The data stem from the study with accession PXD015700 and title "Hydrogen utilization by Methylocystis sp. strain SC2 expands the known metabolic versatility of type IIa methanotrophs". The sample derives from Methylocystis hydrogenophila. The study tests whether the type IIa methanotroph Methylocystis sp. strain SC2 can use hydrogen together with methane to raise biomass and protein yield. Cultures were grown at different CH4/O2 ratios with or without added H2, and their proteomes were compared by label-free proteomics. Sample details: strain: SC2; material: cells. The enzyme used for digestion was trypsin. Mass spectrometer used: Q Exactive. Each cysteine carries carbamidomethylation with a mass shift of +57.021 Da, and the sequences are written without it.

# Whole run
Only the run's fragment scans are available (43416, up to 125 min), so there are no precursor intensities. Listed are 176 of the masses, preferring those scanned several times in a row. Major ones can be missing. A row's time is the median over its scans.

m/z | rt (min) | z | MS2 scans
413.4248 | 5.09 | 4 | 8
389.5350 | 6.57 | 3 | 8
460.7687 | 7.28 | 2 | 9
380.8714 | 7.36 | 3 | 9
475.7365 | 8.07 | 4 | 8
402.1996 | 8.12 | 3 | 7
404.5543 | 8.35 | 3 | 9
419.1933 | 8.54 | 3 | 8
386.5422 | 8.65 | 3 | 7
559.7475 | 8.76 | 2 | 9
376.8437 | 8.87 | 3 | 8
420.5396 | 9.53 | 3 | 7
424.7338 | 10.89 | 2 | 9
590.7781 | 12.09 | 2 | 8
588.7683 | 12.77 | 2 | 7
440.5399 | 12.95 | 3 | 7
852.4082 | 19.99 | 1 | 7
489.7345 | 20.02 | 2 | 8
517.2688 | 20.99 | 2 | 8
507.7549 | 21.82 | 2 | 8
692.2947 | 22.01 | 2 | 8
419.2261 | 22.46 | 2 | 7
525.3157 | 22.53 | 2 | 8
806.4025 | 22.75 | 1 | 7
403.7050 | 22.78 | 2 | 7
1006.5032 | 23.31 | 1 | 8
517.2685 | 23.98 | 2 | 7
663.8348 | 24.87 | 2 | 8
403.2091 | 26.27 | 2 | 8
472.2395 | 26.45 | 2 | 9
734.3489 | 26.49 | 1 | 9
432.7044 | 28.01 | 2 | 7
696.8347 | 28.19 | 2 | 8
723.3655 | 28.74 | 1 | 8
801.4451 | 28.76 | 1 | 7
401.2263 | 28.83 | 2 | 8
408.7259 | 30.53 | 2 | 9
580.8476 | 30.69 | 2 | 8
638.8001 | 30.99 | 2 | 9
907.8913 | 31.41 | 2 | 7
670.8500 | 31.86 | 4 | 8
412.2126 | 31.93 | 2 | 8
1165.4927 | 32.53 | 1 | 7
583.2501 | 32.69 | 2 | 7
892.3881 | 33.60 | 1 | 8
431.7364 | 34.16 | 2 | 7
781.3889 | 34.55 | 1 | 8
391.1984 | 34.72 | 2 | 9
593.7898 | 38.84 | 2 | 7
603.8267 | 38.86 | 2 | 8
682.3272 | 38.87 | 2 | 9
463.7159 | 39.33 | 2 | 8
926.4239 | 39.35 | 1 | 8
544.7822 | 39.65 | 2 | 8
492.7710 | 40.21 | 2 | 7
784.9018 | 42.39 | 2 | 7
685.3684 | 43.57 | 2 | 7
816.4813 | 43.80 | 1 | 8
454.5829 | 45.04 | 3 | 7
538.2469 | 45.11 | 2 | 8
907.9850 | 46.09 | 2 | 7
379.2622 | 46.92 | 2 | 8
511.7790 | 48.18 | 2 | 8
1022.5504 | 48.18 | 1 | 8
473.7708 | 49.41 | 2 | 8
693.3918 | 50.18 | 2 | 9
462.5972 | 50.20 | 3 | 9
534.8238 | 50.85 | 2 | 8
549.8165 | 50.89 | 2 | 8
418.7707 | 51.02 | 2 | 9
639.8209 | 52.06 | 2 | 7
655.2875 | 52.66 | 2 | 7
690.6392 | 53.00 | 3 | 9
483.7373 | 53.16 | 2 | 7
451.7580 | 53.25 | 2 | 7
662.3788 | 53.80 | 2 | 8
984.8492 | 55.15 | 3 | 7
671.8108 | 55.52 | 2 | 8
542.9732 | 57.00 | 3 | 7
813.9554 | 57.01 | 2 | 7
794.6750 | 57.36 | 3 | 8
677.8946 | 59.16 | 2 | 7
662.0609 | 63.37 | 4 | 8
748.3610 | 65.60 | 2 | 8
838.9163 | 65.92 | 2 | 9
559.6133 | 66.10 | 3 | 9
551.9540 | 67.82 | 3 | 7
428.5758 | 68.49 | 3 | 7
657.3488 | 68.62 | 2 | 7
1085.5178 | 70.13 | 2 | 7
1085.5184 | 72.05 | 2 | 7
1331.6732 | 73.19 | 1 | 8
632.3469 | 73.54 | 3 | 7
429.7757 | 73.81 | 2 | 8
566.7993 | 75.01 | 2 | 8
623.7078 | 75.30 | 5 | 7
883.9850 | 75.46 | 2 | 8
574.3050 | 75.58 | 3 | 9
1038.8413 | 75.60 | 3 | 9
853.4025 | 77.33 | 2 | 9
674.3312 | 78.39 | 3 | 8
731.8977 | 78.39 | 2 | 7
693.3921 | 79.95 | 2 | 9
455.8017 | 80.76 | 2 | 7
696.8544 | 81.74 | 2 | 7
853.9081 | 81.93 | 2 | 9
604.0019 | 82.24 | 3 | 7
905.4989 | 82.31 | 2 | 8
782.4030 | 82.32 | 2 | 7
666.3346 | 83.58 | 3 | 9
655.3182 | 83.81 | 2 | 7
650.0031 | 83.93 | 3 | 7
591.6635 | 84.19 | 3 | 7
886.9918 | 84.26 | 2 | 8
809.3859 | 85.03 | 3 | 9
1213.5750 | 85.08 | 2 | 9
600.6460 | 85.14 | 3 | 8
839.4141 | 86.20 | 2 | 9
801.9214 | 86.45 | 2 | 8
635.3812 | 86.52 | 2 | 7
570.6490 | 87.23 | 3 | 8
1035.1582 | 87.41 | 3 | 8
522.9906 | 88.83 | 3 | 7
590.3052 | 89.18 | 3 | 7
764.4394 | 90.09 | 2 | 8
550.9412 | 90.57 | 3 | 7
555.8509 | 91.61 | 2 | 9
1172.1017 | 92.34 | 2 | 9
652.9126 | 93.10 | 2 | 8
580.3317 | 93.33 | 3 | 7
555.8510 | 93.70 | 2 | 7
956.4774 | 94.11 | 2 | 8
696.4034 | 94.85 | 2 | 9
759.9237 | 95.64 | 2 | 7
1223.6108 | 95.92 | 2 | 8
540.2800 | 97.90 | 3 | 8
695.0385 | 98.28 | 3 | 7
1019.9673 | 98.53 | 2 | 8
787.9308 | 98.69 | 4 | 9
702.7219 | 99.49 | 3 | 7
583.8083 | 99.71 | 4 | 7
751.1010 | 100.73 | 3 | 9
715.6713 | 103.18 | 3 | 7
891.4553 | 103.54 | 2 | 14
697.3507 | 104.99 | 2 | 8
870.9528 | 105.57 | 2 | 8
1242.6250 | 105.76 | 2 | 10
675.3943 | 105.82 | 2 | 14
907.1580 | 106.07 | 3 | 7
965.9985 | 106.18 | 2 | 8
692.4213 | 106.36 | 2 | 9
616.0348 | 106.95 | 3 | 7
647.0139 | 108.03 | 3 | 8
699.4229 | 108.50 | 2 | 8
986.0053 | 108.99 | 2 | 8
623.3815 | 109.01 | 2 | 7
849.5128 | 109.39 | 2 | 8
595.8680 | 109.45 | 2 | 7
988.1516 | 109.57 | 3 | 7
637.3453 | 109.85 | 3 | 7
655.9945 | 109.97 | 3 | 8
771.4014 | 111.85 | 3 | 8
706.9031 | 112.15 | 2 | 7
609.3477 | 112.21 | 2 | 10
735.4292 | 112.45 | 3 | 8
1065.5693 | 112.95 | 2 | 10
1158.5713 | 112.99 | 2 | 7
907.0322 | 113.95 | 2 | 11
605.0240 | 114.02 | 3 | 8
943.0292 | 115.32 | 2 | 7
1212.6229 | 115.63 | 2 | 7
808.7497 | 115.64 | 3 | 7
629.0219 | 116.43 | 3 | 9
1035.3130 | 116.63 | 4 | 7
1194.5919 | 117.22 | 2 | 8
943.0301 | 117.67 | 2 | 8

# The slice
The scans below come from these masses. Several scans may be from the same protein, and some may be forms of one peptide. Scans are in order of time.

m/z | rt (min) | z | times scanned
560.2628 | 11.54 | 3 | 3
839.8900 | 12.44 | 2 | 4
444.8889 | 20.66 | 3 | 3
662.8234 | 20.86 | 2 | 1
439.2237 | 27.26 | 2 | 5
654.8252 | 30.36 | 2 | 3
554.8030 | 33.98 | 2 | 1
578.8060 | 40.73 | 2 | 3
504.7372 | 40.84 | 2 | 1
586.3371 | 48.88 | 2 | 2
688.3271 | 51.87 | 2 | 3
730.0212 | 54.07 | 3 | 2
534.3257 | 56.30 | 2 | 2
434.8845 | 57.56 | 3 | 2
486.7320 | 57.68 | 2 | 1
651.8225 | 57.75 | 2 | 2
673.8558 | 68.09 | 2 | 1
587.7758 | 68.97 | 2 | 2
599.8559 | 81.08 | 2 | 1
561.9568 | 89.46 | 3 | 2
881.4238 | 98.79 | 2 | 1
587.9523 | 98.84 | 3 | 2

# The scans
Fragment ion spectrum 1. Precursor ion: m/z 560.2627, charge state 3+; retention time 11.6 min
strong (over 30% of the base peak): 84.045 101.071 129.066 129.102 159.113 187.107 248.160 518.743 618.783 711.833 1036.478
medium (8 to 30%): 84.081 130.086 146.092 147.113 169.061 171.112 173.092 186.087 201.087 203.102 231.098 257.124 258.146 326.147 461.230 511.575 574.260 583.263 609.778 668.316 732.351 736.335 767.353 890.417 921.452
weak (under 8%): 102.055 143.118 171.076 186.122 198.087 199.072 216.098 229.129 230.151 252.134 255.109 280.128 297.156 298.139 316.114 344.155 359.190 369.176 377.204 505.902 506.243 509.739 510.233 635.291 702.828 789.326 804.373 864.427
Best match: AGQSVAEDGKTEEETK (confidence 99%)
Protein: Trigger factor (tig, A0ABX6EFC3, Methylocystis rosea)
Peaks accounted for:
mz,ion
147.113,y(1) +K
248.160,y(2) +T
377.204,y(3) +E
506.243,y(4) +E
635.291,y(5) +E
736.335,y(6) +T
864.427,y(7) +K
921.452,y(8) +G
461.230,y(8)++
1036.478,y(9) +D
518.743,y(9)++
583.263,y(10)++ +E
618.783,y(11)++ +A
668.316,y(12)++ +V
711.833,y(13)++ +S
804.373,y(15)++ +GQ
129.066,b(2) +AG
257.124,b(3) +Q
344.155,b(4) +S
129.102,y(1)-H2O
130.086,y(1)-NH3
230.151,y(2)-H2O
359.190,y(3)-H2O
509.739,y(9)-H2O++
510.233,y(9)-NH3++
574.260,y(10)-H2O++
609.778,y(11)-H2O++
702.828,y(13)-H2O++
767.353,y(14)-NH3++
326.147,b(4)-H2O
101.071,a(2)
229.129,a(3)
143.118,internal VA-CO
159.113,internal SV-CO
171.112,internal VA
173.092,internal AE-CO
186.087,internal GQ
186.122,internal GK
187.107,internal SV
198.087,internal QS-H2O
201.087,internal AE
203.102,internal TE-CO
216.098,internal QS
231.098,internal TE
258.146,internal SVA
316.114,internal AED
84.045,immonium E-H2O
84.081,immonium K-NH3
102.055,immonium E

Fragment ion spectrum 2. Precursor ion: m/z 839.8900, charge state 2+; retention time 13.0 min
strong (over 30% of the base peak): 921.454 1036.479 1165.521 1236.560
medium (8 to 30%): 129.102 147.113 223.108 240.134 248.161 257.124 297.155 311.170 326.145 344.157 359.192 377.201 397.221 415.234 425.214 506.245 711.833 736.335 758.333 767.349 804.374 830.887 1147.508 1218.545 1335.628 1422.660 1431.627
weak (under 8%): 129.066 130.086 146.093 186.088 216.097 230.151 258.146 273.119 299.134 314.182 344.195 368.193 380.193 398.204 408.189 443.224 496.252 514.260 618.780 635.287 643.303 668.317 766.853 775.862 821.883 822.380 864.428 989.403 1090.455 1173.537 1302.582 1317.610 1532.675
Same neutral mass as scan 1, in a different charge state. The peaks in common include scan 1's y(6), y(7), y(8), y(9), y(11)++, y(12)++, y(13)++ and y(15)++.
Best match: AGQSVAEDGKTEEETK (confidence 99%)
Protein: Trigger factor (tig, A0ABX6EFC3, Methylocystis rosea)
Peaks accounted for:
mz,ion
147.113,y(1) +K
248.161,y(2) +T
377.201,y(3) +E
506.245,y(4) +E
635.287,y(5) +E
736.335,y(6) +T
864.428,y(7) +K
921.454,y(8) +G
1036.479,y(9) +D
1165.521,y(10) +E
1236.560,y(11) +A
618.780,y(11)++
1335.628,y(12) +V
668.317,y(12)++
1422.660,y(13) +S
711.833,y(13)++
775.862,y(14)++ +Q
804.374,y(15)++ +G
129.066,b(2) +AG
257.124,b(3) +Q
344.157,b(4) +S
443.224,b(5) +V
514.260,b(6) +A
643.303,b(7) +E
758.333,b(8) +D
1173.537,b(12)
1302.582,b(13) +E
1431.627,b(14) +E
1532.675,b(15) +T
129.102,y(1)-H2O
130.086,y(1)-NH3
230.151,y(2)-H2O
359.192,y(3)-H2O
1147.508,y(10)-H2O
1218.545,y(11)-H2O
1317.610,y(12)-H2O
767.349,y(14)-NH3++
326.145,b(4)-H2O
425.214,b(5)-H2O
496.252,b(6)-H2O
830.887,precursor-H2O++
186.088,internal GQ
216.097,internal QS
240.134,internal SVA-H2O
258.146,internal SVA
273.119,internal GQS

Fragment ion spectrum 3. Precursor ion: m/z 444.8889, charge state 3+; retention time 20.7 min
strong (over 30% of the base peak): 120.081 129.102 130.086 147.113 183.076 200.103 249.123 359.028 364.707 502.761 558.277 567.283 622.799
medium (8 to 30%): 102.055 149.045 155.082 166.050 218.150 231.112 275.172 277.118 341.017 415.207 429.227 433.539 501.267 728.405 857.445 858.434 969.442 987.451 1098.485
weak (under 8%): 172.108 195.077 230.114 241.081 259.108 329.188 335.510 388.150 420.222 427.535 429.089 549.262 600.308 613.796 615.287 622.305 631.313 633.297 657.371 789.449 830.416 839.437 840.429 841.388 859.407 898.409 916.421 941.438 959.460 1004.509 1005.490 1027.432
Best match: AQEFEARPEGAK (confidence 99%)
Protein: a variant or close relative of Trigger factor (tig, A0ABX6EFC3, Methylocystis rosea)
Peaks accounted for:
mz,ion
147.113,y(1) +K
218.150,y(2) +A
275.172,y(3) +G
501.267,y(5) +PE
657.371,y(6) +R
329.188,y(6)++
728.405,y(7) +A
364.707,y(7)++
857.445,y(8) +E
429.227,y(8)++
1004.509,y(9) +F
502.761,y(9)++
335.510,y(9)+++
567.283,y(10)++ +E
631.313,y(11)++ +Q
200.103,b(2) +AQ
129.102,y(1)-H2O
130.086,y(1)-NH3
839.437,y(8)-H2O
420.222,y(8)-H2O++
558.277,y(10)-H2O++
622.305,y(11)-H2O++
622.799,y(11)-NH3++
183.076,b(2)-NH3
1098.485,b(10)-NH3
172.108,a(2)
249.123,internal EF-CO
259.108,internal EF-H2O
277.118,internal EF
102.055,immonium E
120.081,immonium F

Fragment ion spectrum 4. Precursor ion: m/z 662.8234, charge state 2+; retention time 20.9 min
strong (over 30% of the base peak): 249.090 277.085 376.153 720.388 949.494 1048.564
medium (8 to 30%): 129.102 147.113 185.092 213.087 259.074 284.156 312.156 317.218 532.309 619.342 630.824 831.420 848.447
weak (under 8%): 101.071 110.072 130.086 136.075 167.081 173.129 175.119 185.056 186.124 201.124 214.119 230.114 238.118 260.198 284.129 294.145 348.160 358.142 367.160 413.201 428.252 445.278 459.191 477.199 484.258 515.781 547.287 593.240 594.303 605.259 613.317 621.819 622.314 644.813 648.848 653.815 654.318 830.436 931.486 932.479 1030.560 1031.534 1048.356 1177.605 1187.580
Best match: M(ox)Q(deam)VTQTSSQGLK (confidence 99%)
Protein: Trigger factor (tig, A0ABX6EFC3, Methylocystis rosea)
Peaks accounted for:
mz,ion
147.113,y(1) +K
260.198,y(2) +L
317.218,y(3) +G
445.278,y(4) +Q
532.309,y(5) +S
619.342,y(6) +S
720.388,y(7) +T
848.447,y(8) +Q
949.494,y(9) +T
1048.564,y(10) +V
1177.605,y(11) +Q(deam)
277.085,b(2) +M(ox)Q(deam)
376.153,b(3) +V
477.199,b(4) +T
605.259,b(5) +Q
129.102,y(1)-H2O
130.086,y(1)-NH3
428.252,y(4)-NH3
830.436,y(8)-H2O
831.420,y(8)-NH3
931.486,y(9)-H2O
1030.560,y(10)-H2O
1031.534,y(10)-NH3
515.781,y(10)-H2O++
213.087,b(2)-CH4SO
259.074,b(2)-H2O
312.156,b(3)-CH4SO
358.142,b(3)-H2O
413.201,b(4)-CH4SO
459.191,b(4)-H2O
249.090,a(2)
348.160,a(3)
630.824,precursor-CH4SO++
653.815,precursor-H2O++
173.129,internal VT-CO
201.124,internal VT
230.114,internal TQ
101.071,immonium Q
654.318,precursor-H2O++ iso1

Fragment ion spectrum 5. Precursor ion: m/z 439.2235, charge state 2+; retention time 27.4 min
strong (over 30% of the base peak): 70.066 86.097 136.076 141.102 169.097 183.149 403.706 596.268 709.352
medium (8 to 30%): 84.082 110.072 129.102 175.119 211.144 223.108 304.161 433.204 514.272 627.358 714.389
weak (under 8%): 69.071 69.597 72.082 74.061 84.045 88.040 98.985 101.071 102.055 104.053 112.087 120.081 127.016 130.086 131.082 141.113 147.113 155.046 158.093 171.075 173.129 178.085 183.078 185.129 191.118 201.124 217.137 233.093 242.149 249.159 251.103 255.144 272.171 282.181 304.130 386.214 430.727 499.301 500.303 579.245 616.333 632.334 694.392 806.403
Best match: APIYEER (confidence 99%)
Protein: Trigger factor (tig, A0ABX6EFC3, Methylocystis rosea)
Peaks accounted for:
mz,ion
175.119,y(1) +R
304.161,y(2) +E
433.204,y(3) +E
596.268,y(4) +Y
709.352,y(5) +I
806.403,y(6) +P
403.706,y(6)++
169.097,b(2) +AP
282.181,b(3) +I
158.093,y(1)-NH3
579.245,y(4)-NH3
141.102,a(2)
183.149,internal PI-CO
211.144,internal PI
70.066,immonium P
84.045,immonium E-H2O
86.097,immonium L/I
102.055,immonium E
112.087,immonium R-NH3
136.076,immonium Y

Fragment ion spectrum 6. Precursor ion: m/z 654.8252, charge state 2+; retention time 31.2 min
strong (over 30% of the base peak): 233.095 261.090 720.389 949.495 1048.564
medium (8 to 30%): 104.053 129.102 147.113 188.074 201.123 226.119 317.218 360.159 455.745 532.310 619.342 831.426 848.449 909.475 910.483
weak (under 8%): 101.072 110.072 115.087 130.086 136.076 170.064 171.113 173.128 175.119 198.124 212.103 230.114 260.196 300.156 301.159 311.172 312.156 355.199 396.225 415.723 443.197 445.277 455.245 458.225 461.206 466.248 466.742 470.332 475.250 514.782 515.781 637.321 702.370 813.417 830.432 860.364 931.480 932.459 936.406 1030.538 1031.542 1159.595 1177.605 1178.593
Relative to scan 4, this peptide measures about 16.00 Da lighter. Shared peaks include scan 4's y(4), y(5), y(6), y(7), y(8), y(9), y(10) and y(11). Shifted by that mass: scan 4's b(2) to 261.090, b(3) to 360.159, b(4) to 461.206.
Best match: MQ(deam)VTQTSSQGLK (confidence 99%)
Protein: Trigger factor (tig, A0ABX6EFC3, Methylocystis rosea)
Peaks accounted for:
mz,ion
147.113,y(1) +K
260.196,y(2) +L
317.218,y(3) +G
445.277,y(4) +Q
532.310,y(5) +S
619.342,y(6) +S
720.389,y(7) +T
848.449,y(8) +Q
949.495,y(9) +T
475.250,y(9)++
1048.564,y(10) +V
1177.605,y(11) +Q(deam)
261.090,b(2) +MQ(deam)
360.159,b(3) +V
461.206,b(4) +T
129.102,y(1)-H2O
130.086,y(1)-NH3
830.432,y(8)-H2O
831.426,y(8)-NH3
415.723,y(8)-H2O++
931.480,y(9)-H2O
466.248,y(9)-H2O++
466.742,y(9)-NH3++
1031.542,y(10)-NH3
515.781,y(10)-H2O++
1159.595,y(11)-H2O
443.197,b(4)-H2O
233.095,a(2)
171.113,internal GL
173.128,internal VT-CO
201.123,internal VT
212.103,internal TQ-H2O
230.114,internal TQ
458.225,internal Q(deam)VTQ
101.072,immonium Q
104.053,immonium M

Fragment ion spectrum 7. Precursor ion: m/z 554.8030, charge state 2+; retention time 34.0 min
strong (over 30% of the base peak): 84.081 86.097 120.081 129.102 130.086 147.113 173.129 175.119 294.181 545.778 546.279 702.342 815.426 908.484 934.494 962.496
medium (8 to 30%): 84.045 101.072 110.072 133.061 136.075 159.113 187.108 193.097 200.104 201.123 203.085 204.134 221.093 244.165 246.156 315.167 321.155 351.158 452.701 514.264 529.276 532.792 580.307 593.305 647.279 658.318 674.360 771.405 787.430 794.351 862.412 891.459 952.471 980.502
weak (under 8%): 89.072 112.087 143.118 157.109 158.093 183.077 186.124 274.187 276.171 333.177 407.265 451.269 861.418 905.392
Best match: TVSREELFK (confidence 99%)
Protein: Trigger factor (tig, A0ABX6EFC3, Methylocystis rosea)
Peaks accounted for:
mz,ion
147.113,y(1) +K
294.181,y(2) +F
407.265,y(3) +L
333.177,y(5)++ +EE
908.484,y(7) +SR
201.123,b(2) +TV
702.342,b(6)
815.426,b(7) +L
962.496,b(8) +F
129.102,y(1)-H2O
130.086,y(1)-NH3
276.171,y(2)-H2O
891.459,y(7)-NH3
173.129,a(2)
787.430,a(7)
934.494,a(8)
159.113,internal VS-CO
187.108,internal VS
84.045,immonium E-H2O
84.081,immonium K-NH3
86.097,immonium L/I
112.087,immonium R-NH3
120.081,immonium F

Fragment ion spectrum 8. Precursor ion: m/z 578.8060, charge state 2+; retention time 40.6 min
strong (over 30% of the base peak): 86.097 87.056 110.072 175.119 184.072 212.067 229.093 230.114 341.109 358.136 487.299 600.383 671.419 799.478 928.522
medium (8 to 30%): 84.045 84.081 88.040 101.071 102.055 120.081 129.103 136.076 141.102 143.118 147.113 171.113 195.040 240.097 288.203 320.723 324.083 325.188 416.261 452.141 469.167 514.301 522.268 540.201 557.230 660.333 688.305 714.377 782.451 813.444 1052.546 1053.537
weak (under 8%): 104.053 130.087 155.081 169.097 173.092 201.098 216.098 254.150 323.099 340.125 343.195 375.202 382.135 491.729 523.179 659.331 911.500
Best match: NNEQALAQLR (confidence 99%)
Protein: Trigger factor (tig, A0ABX6EFC3, Methylocystis rosea)
Peaks accounted for:
mz,ion
175.119,y(1) +R
288.203,y(2) +L
416.261,y(3) +Q
487.299,y(4) +A
600.383,y(5) +L
671.419,y(6) +A
799.478,y(7) +Q
928.522,y(8) +E
229.093,b(2) +NN
358.136,b(3) +E
557.230,b(5) +QA
782.451,y(7)-NH3
911.500,y(8)-NH3
212.067,b(2)-NH3
340.125,b(3)-H2O
341.109,b(3)-NH3
469.167,b(4)-NH3
540.201,b(5)-NH3
87.056,a(1)
201.098,a(2)
84.045,immonium E-H2O
86.097,immonium L/I
101.071,immonium Q
102.055,immonium E

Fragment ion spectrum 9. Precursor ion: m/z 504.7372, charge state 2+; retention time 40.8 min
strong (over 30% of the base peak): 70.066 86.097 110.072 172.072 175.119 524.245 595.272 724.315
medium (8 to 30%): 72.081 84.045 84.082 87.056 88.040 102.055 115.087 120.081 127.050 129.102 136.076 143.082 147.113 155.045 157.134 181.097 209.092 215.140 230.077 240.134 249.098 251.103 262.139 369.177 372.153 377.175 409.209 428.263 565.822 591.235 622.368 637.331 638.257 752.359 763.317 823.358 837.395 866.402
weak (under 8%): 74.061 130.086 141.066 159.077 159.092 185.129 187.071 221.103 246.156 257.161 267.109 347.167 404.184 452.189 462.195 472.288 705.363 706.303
Best match: GNLEADFDK (confidence 95%)
Protein: Trigger factor (tig, A0ABX6EFC3, Methylocystis rosea)
Peaks accounted for:
mz,ion
147.113,y(1) +K
262.139,y(2) +D
409.209,y(3) +F
595.272,y(5) +AD
724.315,y(6) +E
837.395,y(7) +L
172.072,b(2) +GN
129.102,y(1)-H2O
130.086,y(1)-NH3
706.303,y(6)-H2O
155.045,b(2)-NH3
257.161,a(3)
84.045,immonium E-H2O
84.082,immonium K-NH3
86.097,immonium L/I
87.056,immonium N
88.040,immonium D
102.055,immonium E
120.081,immonium F

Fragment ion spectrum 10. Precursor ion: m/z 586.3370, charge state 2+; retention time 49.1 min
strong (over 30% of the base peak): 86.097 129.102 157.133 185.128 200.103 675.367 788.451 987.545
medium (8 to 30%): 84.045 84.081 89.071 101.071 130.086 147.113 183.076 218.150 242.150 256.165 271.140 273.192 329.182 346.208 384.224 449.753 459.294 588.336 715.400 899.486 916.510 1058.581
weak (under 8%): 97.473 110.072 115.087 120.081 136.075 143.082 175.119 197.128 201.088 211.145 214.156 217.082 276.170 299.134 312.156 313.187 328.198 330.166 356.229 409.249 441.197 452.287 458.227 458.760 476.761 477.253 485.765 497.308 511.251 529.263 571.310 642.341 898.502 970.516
Best match: LAAQLSEIQAK (confidence 99%)
Protein: Trigger factor (tig, A0ABX6EFC3, Methylocystis rosea)
Peaks accounted for:
mz,ion
147.113,y(1) +K
218.150,y(2) +A
346.208,y(3) +Q
459.294,y(4) +I
588.336,y(5) +E
675.367,y(6) +S
788.451,y(7) +L
916.510,y(8) +Q
458.760,y(8)++
987.545,y(9) +A
1058.581,y(10) +A
185.128,b(2) +LA
256.165,b(3) +A
384.224,b(4) +Q
497.308,b(5) +L
129.102,y(1)-H2O
130.086,y(1)-NH3
328.198,y(3)-H2O
329.182,y(3)-NH3
571.310,y(5)-NH3
898.502,y(8)-H2O
899.486,y(8)-NH3
449.753,y(8)-H2O++
970.516,y(9)-NH3
485.765,y(9)-NH3++
157.133,a(2)
356.229,a(4)
115.087,internal AA-CO
143.082,internal AA
200.103,internal AQ
214.156,internal QL-CO
217.082,internal SE
242.150,internal QL
271.140,internal AAQ
312.156,internal LSE-H2O
313.187,internal AQL
330.166,internal LSE
458.227,internal QLSE
84.045,immonium E-H2O
84.081,immonium K-NH3
86.097,immonium L/I
101.071,immonium Q

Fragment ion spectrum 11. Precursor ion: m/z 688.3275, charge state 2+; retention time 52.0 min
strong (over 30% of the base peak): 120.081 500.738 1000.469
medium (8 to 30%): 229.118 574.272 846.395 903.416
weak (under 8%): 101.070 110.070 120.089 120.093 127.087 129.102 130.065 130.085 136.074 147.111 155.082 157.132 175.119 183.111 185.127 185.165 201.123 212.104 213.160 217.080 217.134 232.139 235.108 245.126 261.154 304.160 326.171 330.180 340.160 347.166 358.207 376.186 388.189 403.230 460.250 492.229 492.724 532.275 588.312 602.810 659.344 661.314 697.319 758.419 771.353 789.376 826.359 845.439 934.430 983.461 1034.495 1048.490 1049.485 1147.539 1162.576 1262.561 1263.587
Best match: IDFPGGQEEVER (confidence 99%)
Protein: Trigger factor (tig, A0ABX6EFC3, Methylocystis rosea)
Peaks accounted for:
mz,ion
175.119,y(1) +R
304.160,y(2) +E
403.230,y(3) +V
532.275,y(4) +E
661.314,y(5) +E
789.376,y(6) +Q
846.395,y(7) +G
903.416,y(8) +G
1000.469,y(9) +P
500.738,y(9)++
1147.539,y(10) +F
574.272,y(10)++
1262.561,y(11) +D
229.118,b(2) +ID
376.186,b(3) +F
492.229,y(9)-NH3++
201.123,a(2)
127.087,internal PG-CO
155.082,internal PG
212.104,internal PGG
217.134,internal FP-CO
245.126,internal FP
340.160,internal PGGQ
101.070,immonium Q
120.081,immonium F

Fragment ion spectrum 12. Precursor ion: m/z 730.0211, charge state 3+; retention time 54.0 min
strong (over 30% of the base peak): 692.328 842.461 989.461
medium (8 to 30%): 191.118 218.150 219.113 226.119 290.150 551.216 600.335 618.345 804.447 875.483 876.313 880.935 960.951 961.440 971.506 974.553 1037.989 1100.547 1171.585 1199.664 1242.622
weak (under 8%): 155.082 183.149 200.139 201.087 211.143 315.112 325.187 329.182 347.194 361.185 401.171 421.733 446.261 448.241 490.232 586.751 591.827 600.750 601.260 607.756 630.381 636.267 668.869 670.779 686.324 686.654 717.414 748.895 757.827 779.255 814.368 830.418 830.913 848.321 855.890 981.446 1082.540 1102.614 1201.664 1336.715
Best match: IPGCTYCHPQVASVGLTEAK (confidence 99%)
Protein: Dihydrolipoyl dehydrogenase (lpdA, A0A3G8M5E5, Methylocystis rosea)
Peaks accounted for:
mz,ion
218.150,y(2) +AK
347.194,y(3) +E
448.241,y(4) +T
618.345,y(6) +GL
717.414,y(7) +V
804.447,y(8) +S
875.483,y(9) +A
974.553,y(10) +V
1102.614,y(11) +Q
1199.664,y(12) +P
600.335,y(12)++
1336.715,y(13) +H
668.869,y(13)++
830.418,y(15)++ +YC
880.935,y(16)++ +T
960.951,y(17)++ +C
989.461,y(18)++ +G
1037.989,y(19)++ +P
692.328,y(19)+++
211.143,b(2) +IP
607.756,b(10)++
814.368,b(15)++
200.139,y(2)-H2O
329.182,y(3)-H2O
591.827,y(12)-NH3++
183.149,a(2)
155.082,internal PG
201.087,internal EA
226.119,internal PQ
315.112,internal PGC
325.187,internal PQV
830.913,y(15)++ iso1

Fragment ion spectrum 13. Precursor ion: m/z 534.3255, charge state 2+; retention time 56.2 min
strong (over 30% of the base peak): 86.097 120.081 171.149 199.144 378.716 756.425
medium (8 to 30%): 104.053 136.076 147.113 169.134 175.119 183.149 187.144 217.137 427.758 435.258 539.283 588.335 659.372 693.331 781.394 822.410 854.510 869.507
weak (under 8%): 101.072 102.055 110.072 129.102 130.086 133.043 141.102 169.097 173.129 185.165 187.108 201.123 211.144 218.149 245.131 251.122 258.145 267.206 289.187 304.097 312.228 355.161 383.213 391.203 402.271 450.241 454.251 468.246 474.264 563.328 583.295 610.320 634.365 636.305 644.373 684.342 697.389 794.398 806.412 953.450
Best match: VVLPAGELAAK (confidence 99%)
Protein: Trigger factor (tig, A0ABX6EFC3, Methylocystis rosea)
Peaks accounted for:
mz,ion
147.113,y(1) +K
218.149,y(2) +A
289.187,y(3) +A
402.271,y(4) +L
588.335,y(6) +GE
659.372,y(7) +A
756.425,y(8) +P
378.716,y(8)++
869.507,y(9) +L
435.258,y(9)++
199.144,b(2) +VV
312.228,b(3) +L
129.102,y(1)-H2O
130.086,y(1)-NH3
201.123,y(2)-NH3
171.149,a(2)
141.102,internal PA-CO
169.097,internal PA
183.149,internal LP-CO
211.144,internal LP
355.161,internal PAGE
468.246,internal PAGEL
539.283,internal PAGELA
86.097,immonium L/I
102.055,immonium E

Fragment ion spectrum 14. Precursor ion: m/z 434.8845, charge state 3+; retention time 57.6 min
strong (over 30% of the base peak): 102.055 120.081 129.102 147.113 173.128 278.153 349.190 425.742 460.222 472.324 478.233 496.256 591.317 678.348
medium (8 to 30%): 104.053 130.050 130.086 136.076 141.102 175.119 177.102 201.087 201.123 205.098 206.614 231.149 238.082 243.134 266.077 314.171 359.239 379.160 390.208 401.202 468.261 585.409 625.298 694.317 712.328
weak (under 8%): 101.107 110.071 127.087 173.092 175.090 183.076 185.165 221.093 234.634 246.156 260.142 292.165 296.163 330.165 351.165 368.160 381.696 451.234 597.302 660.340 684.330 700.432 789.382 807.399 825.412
Best match: KYGFESLEAMK (confidence 99%)
Protein: Trigger factor (tig, A0ABX6EFC3, Methylocystis rosea)
Peaks accounted for:
mz,ion
147.113,y(1) +K
278.153,y(2) +M
478.233,y(4) +EA
591.317,y(5) +L
296.163,y(5)++
678.348,y(6) +S
807.399,y(7) +E
292.165,b(2) +KY
349.190,b(3) +G
496.256,b(4) +F
625.298,b(5) +E
712.328,b(6) +S
825.412,b(7) +L
129.102,y(1)-H2O
130.086,y(1)-NH3
260.142,y(2)-H2O
460.222,y(4)-H2O
660.340,y(6)-H2O
789.382,y(7)-H2O
694.317,b(6)-H2O
101.107,a(1)
468.261,a(4)
597.302,a(5)
684.330,a(6)
173.092,internal EA-CO
173.128,internal SL-CO
177.102,internal GF-CO
183.076,internal EA-H2O
201.087,internal EA
201.123,internal SL
205.098,internal GF
221.093,internal YG
243.134,internal LE
314.171,internal LEA
330.165,internal ESL
368.160,internal YGF
401.202,internal SLEA
102.055,immonium E
104.053,immonium M
120.081,immonium F
136.076,immonium Y

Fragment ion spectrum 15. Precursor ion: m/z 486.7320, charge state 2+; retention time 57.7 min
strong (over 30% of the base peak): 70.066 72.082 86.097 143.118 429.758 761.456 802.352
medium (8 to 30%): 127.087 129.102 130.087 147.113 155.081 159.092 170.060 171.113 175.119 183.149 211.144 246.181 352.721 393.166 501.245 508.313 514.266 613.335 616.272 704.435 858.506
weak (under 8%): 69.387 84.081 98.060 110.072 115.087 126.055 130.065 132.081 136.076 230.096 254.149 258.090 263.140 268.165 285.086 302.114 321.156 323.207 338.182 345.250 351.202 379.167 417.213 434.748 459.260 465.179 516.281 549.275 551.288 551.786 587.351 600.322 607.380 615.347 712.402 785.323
Best match: AVWDYYR (confidence 99%)
Protein: Trigger factor (tig, A0ABX6EFC3, Methylocystis rosea)
Peaks accounted for:
mz,ion
175.119,y(1) +R
338.182,y(2) +Y
501.245,y(3) +Y
616.272,y(4) +D
802.352,y(5) +W
171.113,b(2) +AV
321.156,y(2)-NH3
785.323,y(5)-NH3
393.166,y(5)-NH3++
143.118,a(2)
465.179,internal WDY
72.082,immonium V
136.076,immonium Y
159.092,immonium W
Looks chimeric with: LPGPVYVVK [z=2] - y(1) 147.113, b(2) 211.144, y(2) 246.181, b(3) 268.165, y(3) 345.250, y(4) 508.313, y(5) 607.380, y(6) 704.435, y(7) 761.456, y(8) 858.506

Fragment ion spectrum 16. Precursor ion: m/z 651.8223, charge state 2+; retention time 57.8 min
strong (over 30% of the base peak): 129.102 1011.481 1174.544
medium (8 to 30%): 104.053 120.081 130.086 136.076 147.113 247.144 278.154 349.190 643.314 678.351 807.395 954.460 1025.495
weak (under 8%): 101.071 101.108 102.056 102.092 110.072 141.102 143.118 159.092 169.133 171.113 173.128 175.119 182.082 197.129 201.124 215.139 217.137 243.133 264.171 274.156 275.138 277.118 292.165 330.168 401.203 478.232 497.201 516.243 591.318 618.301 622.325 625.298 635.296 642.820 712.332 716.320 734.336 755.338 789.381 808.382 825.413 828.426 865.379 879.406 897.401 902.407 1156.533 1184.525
Same neutral mass as scan 14, at another charge and at about the same time. Recurring here: scan 14's b(6), b(7), y(1), y(2), y(4), y(5), y(6) and y(7).
Best match: KYGFESLEAMK (confidence 99%)
Protein: Trigger factor (tig, A0ABX6EFC3, Methylocystis rosea)
Peaks accounted for:
mz,ion
147.113,y(1) +K
278.154,y(2) +M
478.232,y(4) +EA
591.318,y(5) +L
678.351,y(6) +S
807.395,y(7) +E
1011.481,y(9) +GF
1174.544,y(10) +Y
292.165,b(2) +KY
349.190,b(3) +G
625.298,b(5) +FE
712.332,b(6) +S
825.413,b(7) +L
954.460,b(8) +E
1025.495,b(9) +A
1156.533,b(10) +M
129.102,y(1)-H2O
130.086,y(1)-NH3
789.381,y(7)-H2O
274.156,b(2)-H2O
275.138,b(2)-NH3
808.382,b(7)-NH3
101.108,a(1)
264.171,a(2)
642.820,precursor-H2O++
643.314,precursor-NH3++
173.128,internal SL-CO
201.124,internal SL
215.139,internal LE-CO
243.133,internal LE
277.118,internal FE
330.168,internal ESL
401.203,internal SLEA
497.201,internal YGFE
102.056,immonium E
104.053,immonium M
120.081,immonium F
136.076,immonium Y

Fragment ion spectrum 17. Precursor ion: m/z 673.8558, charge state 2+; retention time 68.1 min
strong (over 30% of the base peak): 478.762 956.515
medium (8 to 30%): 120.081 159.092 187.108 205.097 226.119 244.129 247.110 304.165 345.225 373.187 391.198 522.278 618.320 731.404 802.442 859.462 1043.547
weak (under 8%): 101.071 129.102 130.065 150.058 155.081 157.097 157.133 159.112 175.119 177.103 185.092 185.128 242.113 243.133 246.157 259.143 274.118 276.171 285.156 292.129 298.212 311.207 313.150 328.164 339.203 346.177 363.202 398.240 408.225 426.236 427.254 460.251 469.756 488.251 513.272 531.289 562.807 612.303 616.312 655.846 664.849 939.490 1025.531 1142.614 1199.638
Best match: FGVSPGALSADVAR (confidence 99%)
Protein: Dihydrolipoyl dehydrogenase (lpdA, A0A3G8M5E5, Methylocystis rosea)
Peaks accounted for:
mz,ion
175.119,y(1) +R
246.157,y(2) +A
345.225,y(3) +V
460.251,y(4) +D
531.289,y(5) +A
618.320,y(6) +S
731.404,y(7) +L
802.442,y(8) +A
859.462,y(9) +G
956.515,y(10) +P
478.762,y(10)++
1043.547,y(11) +S
522.278,y(11)++
1142.614,y(12) +V
1199.638,y(13) +G
205.097,b(2) +FG
304.165,b(3) +V
391.198,b(4) +S
488.251,b(5) +P
616.312,b(7) +GA
939.490,y(10)-NH3
469.756,y(10)-H2O++
1025.531,y(11)-H2O
562.807,y(12)-H2O++
373.187,b(4)-H2O
177.103,a(2)
276.171,a(3)
363.202,a(4)
664.849,precursor-H2O++
129.102,internal GV-CO
155.081,internal PG
157.097,internal GV
157.133,internal AL-CO
159.112,internal VS-CO
185.092,internal SP
185.128,internal AL
187.108,internal VS
226.119,internal PGA
242.113,internal SPG
244.129,internal GVS
313.150,internal SPGA
339.203,internal PGAL
426.236,internal PGALS
120.081,immonium F

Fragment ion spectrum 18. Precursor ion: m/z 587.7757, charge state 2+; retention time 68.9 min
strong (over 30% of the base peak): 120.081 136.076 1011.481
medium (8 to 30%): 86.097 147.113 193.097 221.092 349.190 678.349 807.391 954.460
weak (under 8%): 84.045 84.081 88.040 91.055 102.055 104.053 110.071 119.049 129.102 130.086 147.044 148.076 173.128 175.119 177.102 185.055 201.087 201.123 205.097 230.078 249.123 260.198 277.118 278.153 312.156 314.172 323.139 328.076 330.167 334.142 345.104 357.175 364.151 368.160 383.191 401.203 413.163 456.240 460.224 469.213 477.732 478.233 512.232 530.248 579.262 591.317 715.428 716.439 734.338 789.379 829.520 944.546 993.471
Compared with scan 16, this peptide measures about 128.09 Da lighter. The peaks in common include that scan's y(1), y(2), y(4), y(5), y(6), y(7) and y(9). Moved by the same mass: scan 16's b(3) to 221.092 (b(2) here).
Best match: YGFESLEAMK (confidence 99%)
Protein: Trigger factor (tig, A0ABX6EFC3, Methylocystis rosea)
Peaks accounted for:
mz,ion
147.113,y(1) +K
278.153,y(2) +M
349.190,y(3) +A
478.233,y(4) +E
591.317,y(5) +L
678.349,y(6) +S
807.391,y(7) +E
954.460,y(8) +F
477.732,y(8)++
1011.481,y(9) +G
221.092,b(2) +YG
368.160,b(3) +F
129.102,y(1)-H2O
130.086,y(1)-NH3
460.224,y(4)-H2O
789.379,y(7)-H2O
993.471,y(9)-H2O
193.097,a(2)
579.262,precursor-NH3++
173.128,internal SL-CO
177.102,internal GF-CO
201.087,internal EA
201.123,internal SL
205.097,internal GF
249.123,internal FE-CO
277.118,internal FE
312.156,internal ESL-H2O
314.172,internal LEA
330.167,internal ESL
334.142,internal GFE
364.151,internal FES
401.203,internal SLEA
84.045,immonium E-H2O
84.081,immonium K-NH3
86.097,immonium L/I
102.055,immonium E
104.053,immonium M
120.081,immonium F
136.076,immonium Y

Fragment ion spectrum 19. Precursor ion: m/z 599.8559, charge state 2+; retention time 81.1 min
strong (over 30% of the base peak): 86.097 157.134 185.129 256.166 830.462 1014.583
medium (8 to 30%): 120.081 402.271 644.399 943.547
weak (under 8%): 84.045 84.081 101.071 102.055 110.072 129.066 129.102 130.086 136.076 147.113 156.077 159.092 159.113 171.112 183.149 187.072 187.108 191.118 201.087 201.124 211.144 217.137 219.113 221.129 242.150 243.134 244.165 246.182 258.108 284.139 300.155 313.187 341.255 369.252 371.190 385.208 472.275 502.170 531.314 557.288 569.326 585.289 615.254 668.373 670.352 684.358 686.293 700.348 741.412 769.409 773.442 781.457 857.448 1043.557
Best match: AIALGELEGVVK (confidence 99%)
Protein: Dihydrolipoyl dehydrogenase (lpdA, A0A3G8M5E5, Methylocystis rosea)
Peaks accounted for:
mz,ion
147.113,y(1) +K
246.182,y(2) +V
402.271,y(4) +GV
531.314,y(5) +E
644.399,y(6) +L
773.442,y(7) +E
830.462,y(8) +G
943.547,y(9) +L
472.275,y(9)++
1014.583,y(10) +A
185.129,b(2) +AI
256.166,b(3) +A
369.252,b(4) +L
129.102,y(1)-H2O
130.086,y(1)-NH3
157.134,a(2)
341.255,a(4)
171.112,internal LG
187.072,internal GE
242.150,internal ALG
243.134,internal EL
300.155,internal LGE
371.190,internal ALGE
385.208,internal EGVV
84.045,immonium E-H2O
84.081,immonium K-NH3
86.097,immonium L/I
102.055,immonium E

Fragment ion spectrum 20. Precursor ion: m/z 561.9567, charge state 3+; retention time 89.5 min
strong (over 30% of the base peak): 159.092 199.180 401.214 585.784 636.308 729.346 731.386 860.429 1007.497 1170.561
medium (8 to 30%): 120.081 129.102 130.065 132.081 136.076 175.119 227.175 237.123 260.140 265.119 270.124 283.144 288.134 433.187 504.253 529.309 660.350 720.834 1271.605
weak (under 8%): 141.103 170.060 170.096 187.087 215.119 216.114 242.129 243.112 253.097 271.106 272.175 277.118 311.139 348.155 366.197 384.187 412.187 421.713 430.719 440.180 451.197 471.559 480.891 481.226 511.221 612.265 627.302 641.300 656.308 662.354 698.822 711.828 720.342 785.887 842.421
Best match: LIWTYFEAMKPER (confidence 99%)
Protein: a variant or close relative of Dihydrolipoyl dehydrogenase (lpdA, A0A3G8M5E5, Methylocystis rosea)
Peaks accounted for:
mz,ion
175.119,y(1) +R
401.214,y(3) +PE
529.309,y(4) +K
660.350,y(5) +M
731.386,y(6) +A
366.197,y(6)++
860.429,y(7) +E
430.719,y(7)++
1007.497,y(8) +F
504.253,y(8)++
1170.561,y(9) +Y
585.784,y(9)++
1271.605,y(10) +T
636.308,y(10)++
729.346,y(11)++ +W
785.887,y(12)++ +I
227.175,b(2) +LI
384.187,y(3)-NH3
842.421,y(7)-H2O
421.713,y(7)-H2O++
627.302,y(10)-H2O++
720.342,y(11)-H2O++
720.834,y(11)-NH3++
199.180,a(2)
237.123,internal TY-CO
260.140,internal WT-CO
265.119,internal TY
270.124,internal WT-H2O
277.118,internal FE
283.144,internal YF-CO
288.134,internal WT
311.139,internal YF
348.155,internal FEA
412.187,internal TYF
433.187,internal WTY-H2O
440.180,internal YFE
451.197,internal WTY
511.221,internal YFEA
120.081,immonium F
136.076,immonium Y
159.092,immonium W

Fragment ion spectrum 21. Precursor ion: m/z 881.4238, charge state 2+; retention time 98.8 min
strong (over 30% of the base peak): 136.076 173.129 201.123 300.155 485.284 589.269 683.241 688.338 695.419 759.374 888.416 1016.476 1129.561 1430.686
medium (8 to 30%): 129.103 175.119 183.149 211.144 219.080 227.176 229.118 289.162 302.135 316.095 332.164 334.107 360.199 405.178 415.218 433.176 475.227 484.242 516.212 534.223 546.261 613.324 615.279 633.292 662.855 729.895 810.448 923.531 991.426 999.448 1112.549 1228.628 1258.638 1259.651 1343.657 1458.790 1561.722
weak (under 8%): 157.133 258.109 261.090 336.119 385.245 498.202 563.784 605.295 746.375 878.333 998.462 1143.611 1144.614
Best match: SIMSDVLQEAVNDANR (confidence 99%)
Protein: Trigger factor (tig, A0ABX6EFC3, Methylocystis rosea)
Peaks accounted for:
mz,ion
175.119,y(1) +R
289.162,y(2) +N
360.199,y(3) +A
475.227,y(4) +D
589.269,y(5) +N
688.338,y(6) +V
759.374,y(7) +A
888.416,y(8) +E
1016.476,y(9) +Q
1129.561,y(10) +L
1228.628,y(11) +V
1343.657,y(12) +D
1430.686,y(13) +S
1561.722,y(14) +M
201.123,b(2) +SI
332.164,b(3) +M
534.223,b(5) +SD
633.292,b(6) +V
746.375,b(7) +L
998.462,y(9)-H2O
999.448,y(9)-NH3
516.212,b(5)-H2O
615.279,b(6)-H2O
173.129,a(2)
605.295,a(6)
219.080,internal MS
258.109,internal QE
300.155,internal EAV
302.135,internal SDV
316.095,internal MSD-H2O
334.107,internal MSD
415.218,internal SDVL
433.176,internal MSDV

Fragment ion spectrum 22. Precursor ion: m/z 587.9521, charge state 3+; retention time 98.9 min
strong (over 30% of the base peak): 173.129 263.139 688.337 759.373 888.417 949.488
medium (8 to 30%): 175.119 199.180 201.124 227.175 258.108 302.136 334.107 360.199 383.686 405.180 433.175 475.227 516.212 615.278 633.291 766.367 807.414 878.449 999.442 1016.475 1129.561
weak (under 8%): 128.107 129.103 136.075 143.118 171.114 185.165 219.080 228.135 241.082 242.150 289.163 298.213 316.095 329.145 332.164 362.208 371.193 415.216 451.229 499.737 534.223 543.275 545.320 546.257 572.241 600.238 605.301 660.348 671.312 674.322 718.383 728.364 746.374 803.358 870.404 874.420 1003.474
Same neutral mass as scan 21, at another charge and at about the same time. Shared peaks include scan 21's y(2), y(3), y(4), y(6), y(7), y(8), y(9) and y(10).
Best match: SIMSDVLQEAVNDANR (confidence 99%)
Protein: Trigger factor (tig, A0ABX6EFC3, Methylocystis rosea)
Peaks accounted for:
mz,ion
175.119,y(1) +R
289.163,y(2) +N
360.199,y(3) +A
475.227,y(4) +D
688.337,y(6) +VN
759.373,y(7) +A
888.417,y(8) +E
1016.475,y(9) +Q
1129.561,y(10) +L
201.124,b(2) +SI
332.164,b(3) +M
534.223,b(5) +SD
633.291,b(6) +V
746.374,b(7) +L
1003.474,b(9) +QE
572.241,y(5)-NH3
671.312,y(6)-NH3
870.404,y(8)-H2O
999.442,y(9)-NH3
499.737,y(9)-H2O++
516.212,b(5)-H2O
615.278,b(6)-H2O
728.364,b(7)-H2O
173.129,a(2)
605.301,a(6)
718.383,a(7)
143.118,internal AV-CO
171.114,internal AV
219.080,internal MS
242.150,internal LQ
258.108,internal QE
302.136,internal SDV
316.095,internal MSD-H2O
329.145,internal QEA
334.107,internal MSD
371.193,internal LQE
415.216,internal SDVL
433.175,internal MSDV

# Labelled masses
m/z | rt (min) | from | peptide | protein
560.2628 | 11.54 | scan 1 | AGQSVAEDGKTEEETK | tig
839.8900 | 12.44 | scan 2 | AGQSVAEDGKTEEETK | tig
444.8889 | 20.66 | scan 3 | AQEFEARPEGAK | a variant or close relative of tig
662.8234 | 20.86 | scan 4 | M(ox)Q(deam)VTQTSSQGLK | tig
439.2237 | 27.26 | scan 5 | APIYEER | tig
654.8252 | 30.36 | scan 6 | MQ(deam)VTQTSSQGLK | tig
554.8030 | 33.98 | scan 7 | TVSREELFK | tig
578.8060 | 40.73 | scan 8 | NNEQALAQLR | tig
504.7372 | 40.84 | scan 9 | GNLEADFDK | tig
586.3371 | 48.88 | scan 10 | LAAQLSEIQAK | tig
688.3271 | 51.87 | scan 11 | IDFPGGQEEVER | tig
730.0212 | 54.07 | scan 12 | IPGCTYCHPQVASVGLTEAK | lpdA
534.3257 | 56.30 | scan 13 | VVLPAGELAAK | tig
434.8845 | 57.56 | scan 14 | KYGFESLEAMK | tig
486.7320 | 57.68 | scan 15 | AVWDYYR | tig
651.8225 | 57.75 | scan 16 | KYGFESLEAMK | tig
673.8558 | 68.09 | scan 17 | FGVSPGALSADVAR | lpdA
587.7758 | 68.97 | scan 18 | YGFESLEAMK | tig
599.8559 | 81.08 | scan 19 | AIALGELEGVVK | lpdA
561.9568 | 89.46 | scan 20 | LIWTYFEAMKPER | a variant or close relative of lpdA
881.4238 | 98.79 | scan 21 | SIMSDVLQEAVNDANR | tig
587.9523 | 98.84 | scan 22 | SIMSDVLQEAVNDANR | tig

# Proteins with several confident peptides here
- Scans 1, 2, 3, 4, 5, 6, 7, 8, 9, 10, 11, 13, 14, 15, 16, 18, 21 and 22: 14 peptides of Trigger factor (tig, A0ABX6EFC3, Methylocystis rosea) or of its close relatives.
- Scans 12, 17, 19 and 20: 4 peptides of Dihydrolipoyl dehydrogenase (lpdA, A0A3G8M5E5, Methylocystis rosea) or of its close relatives.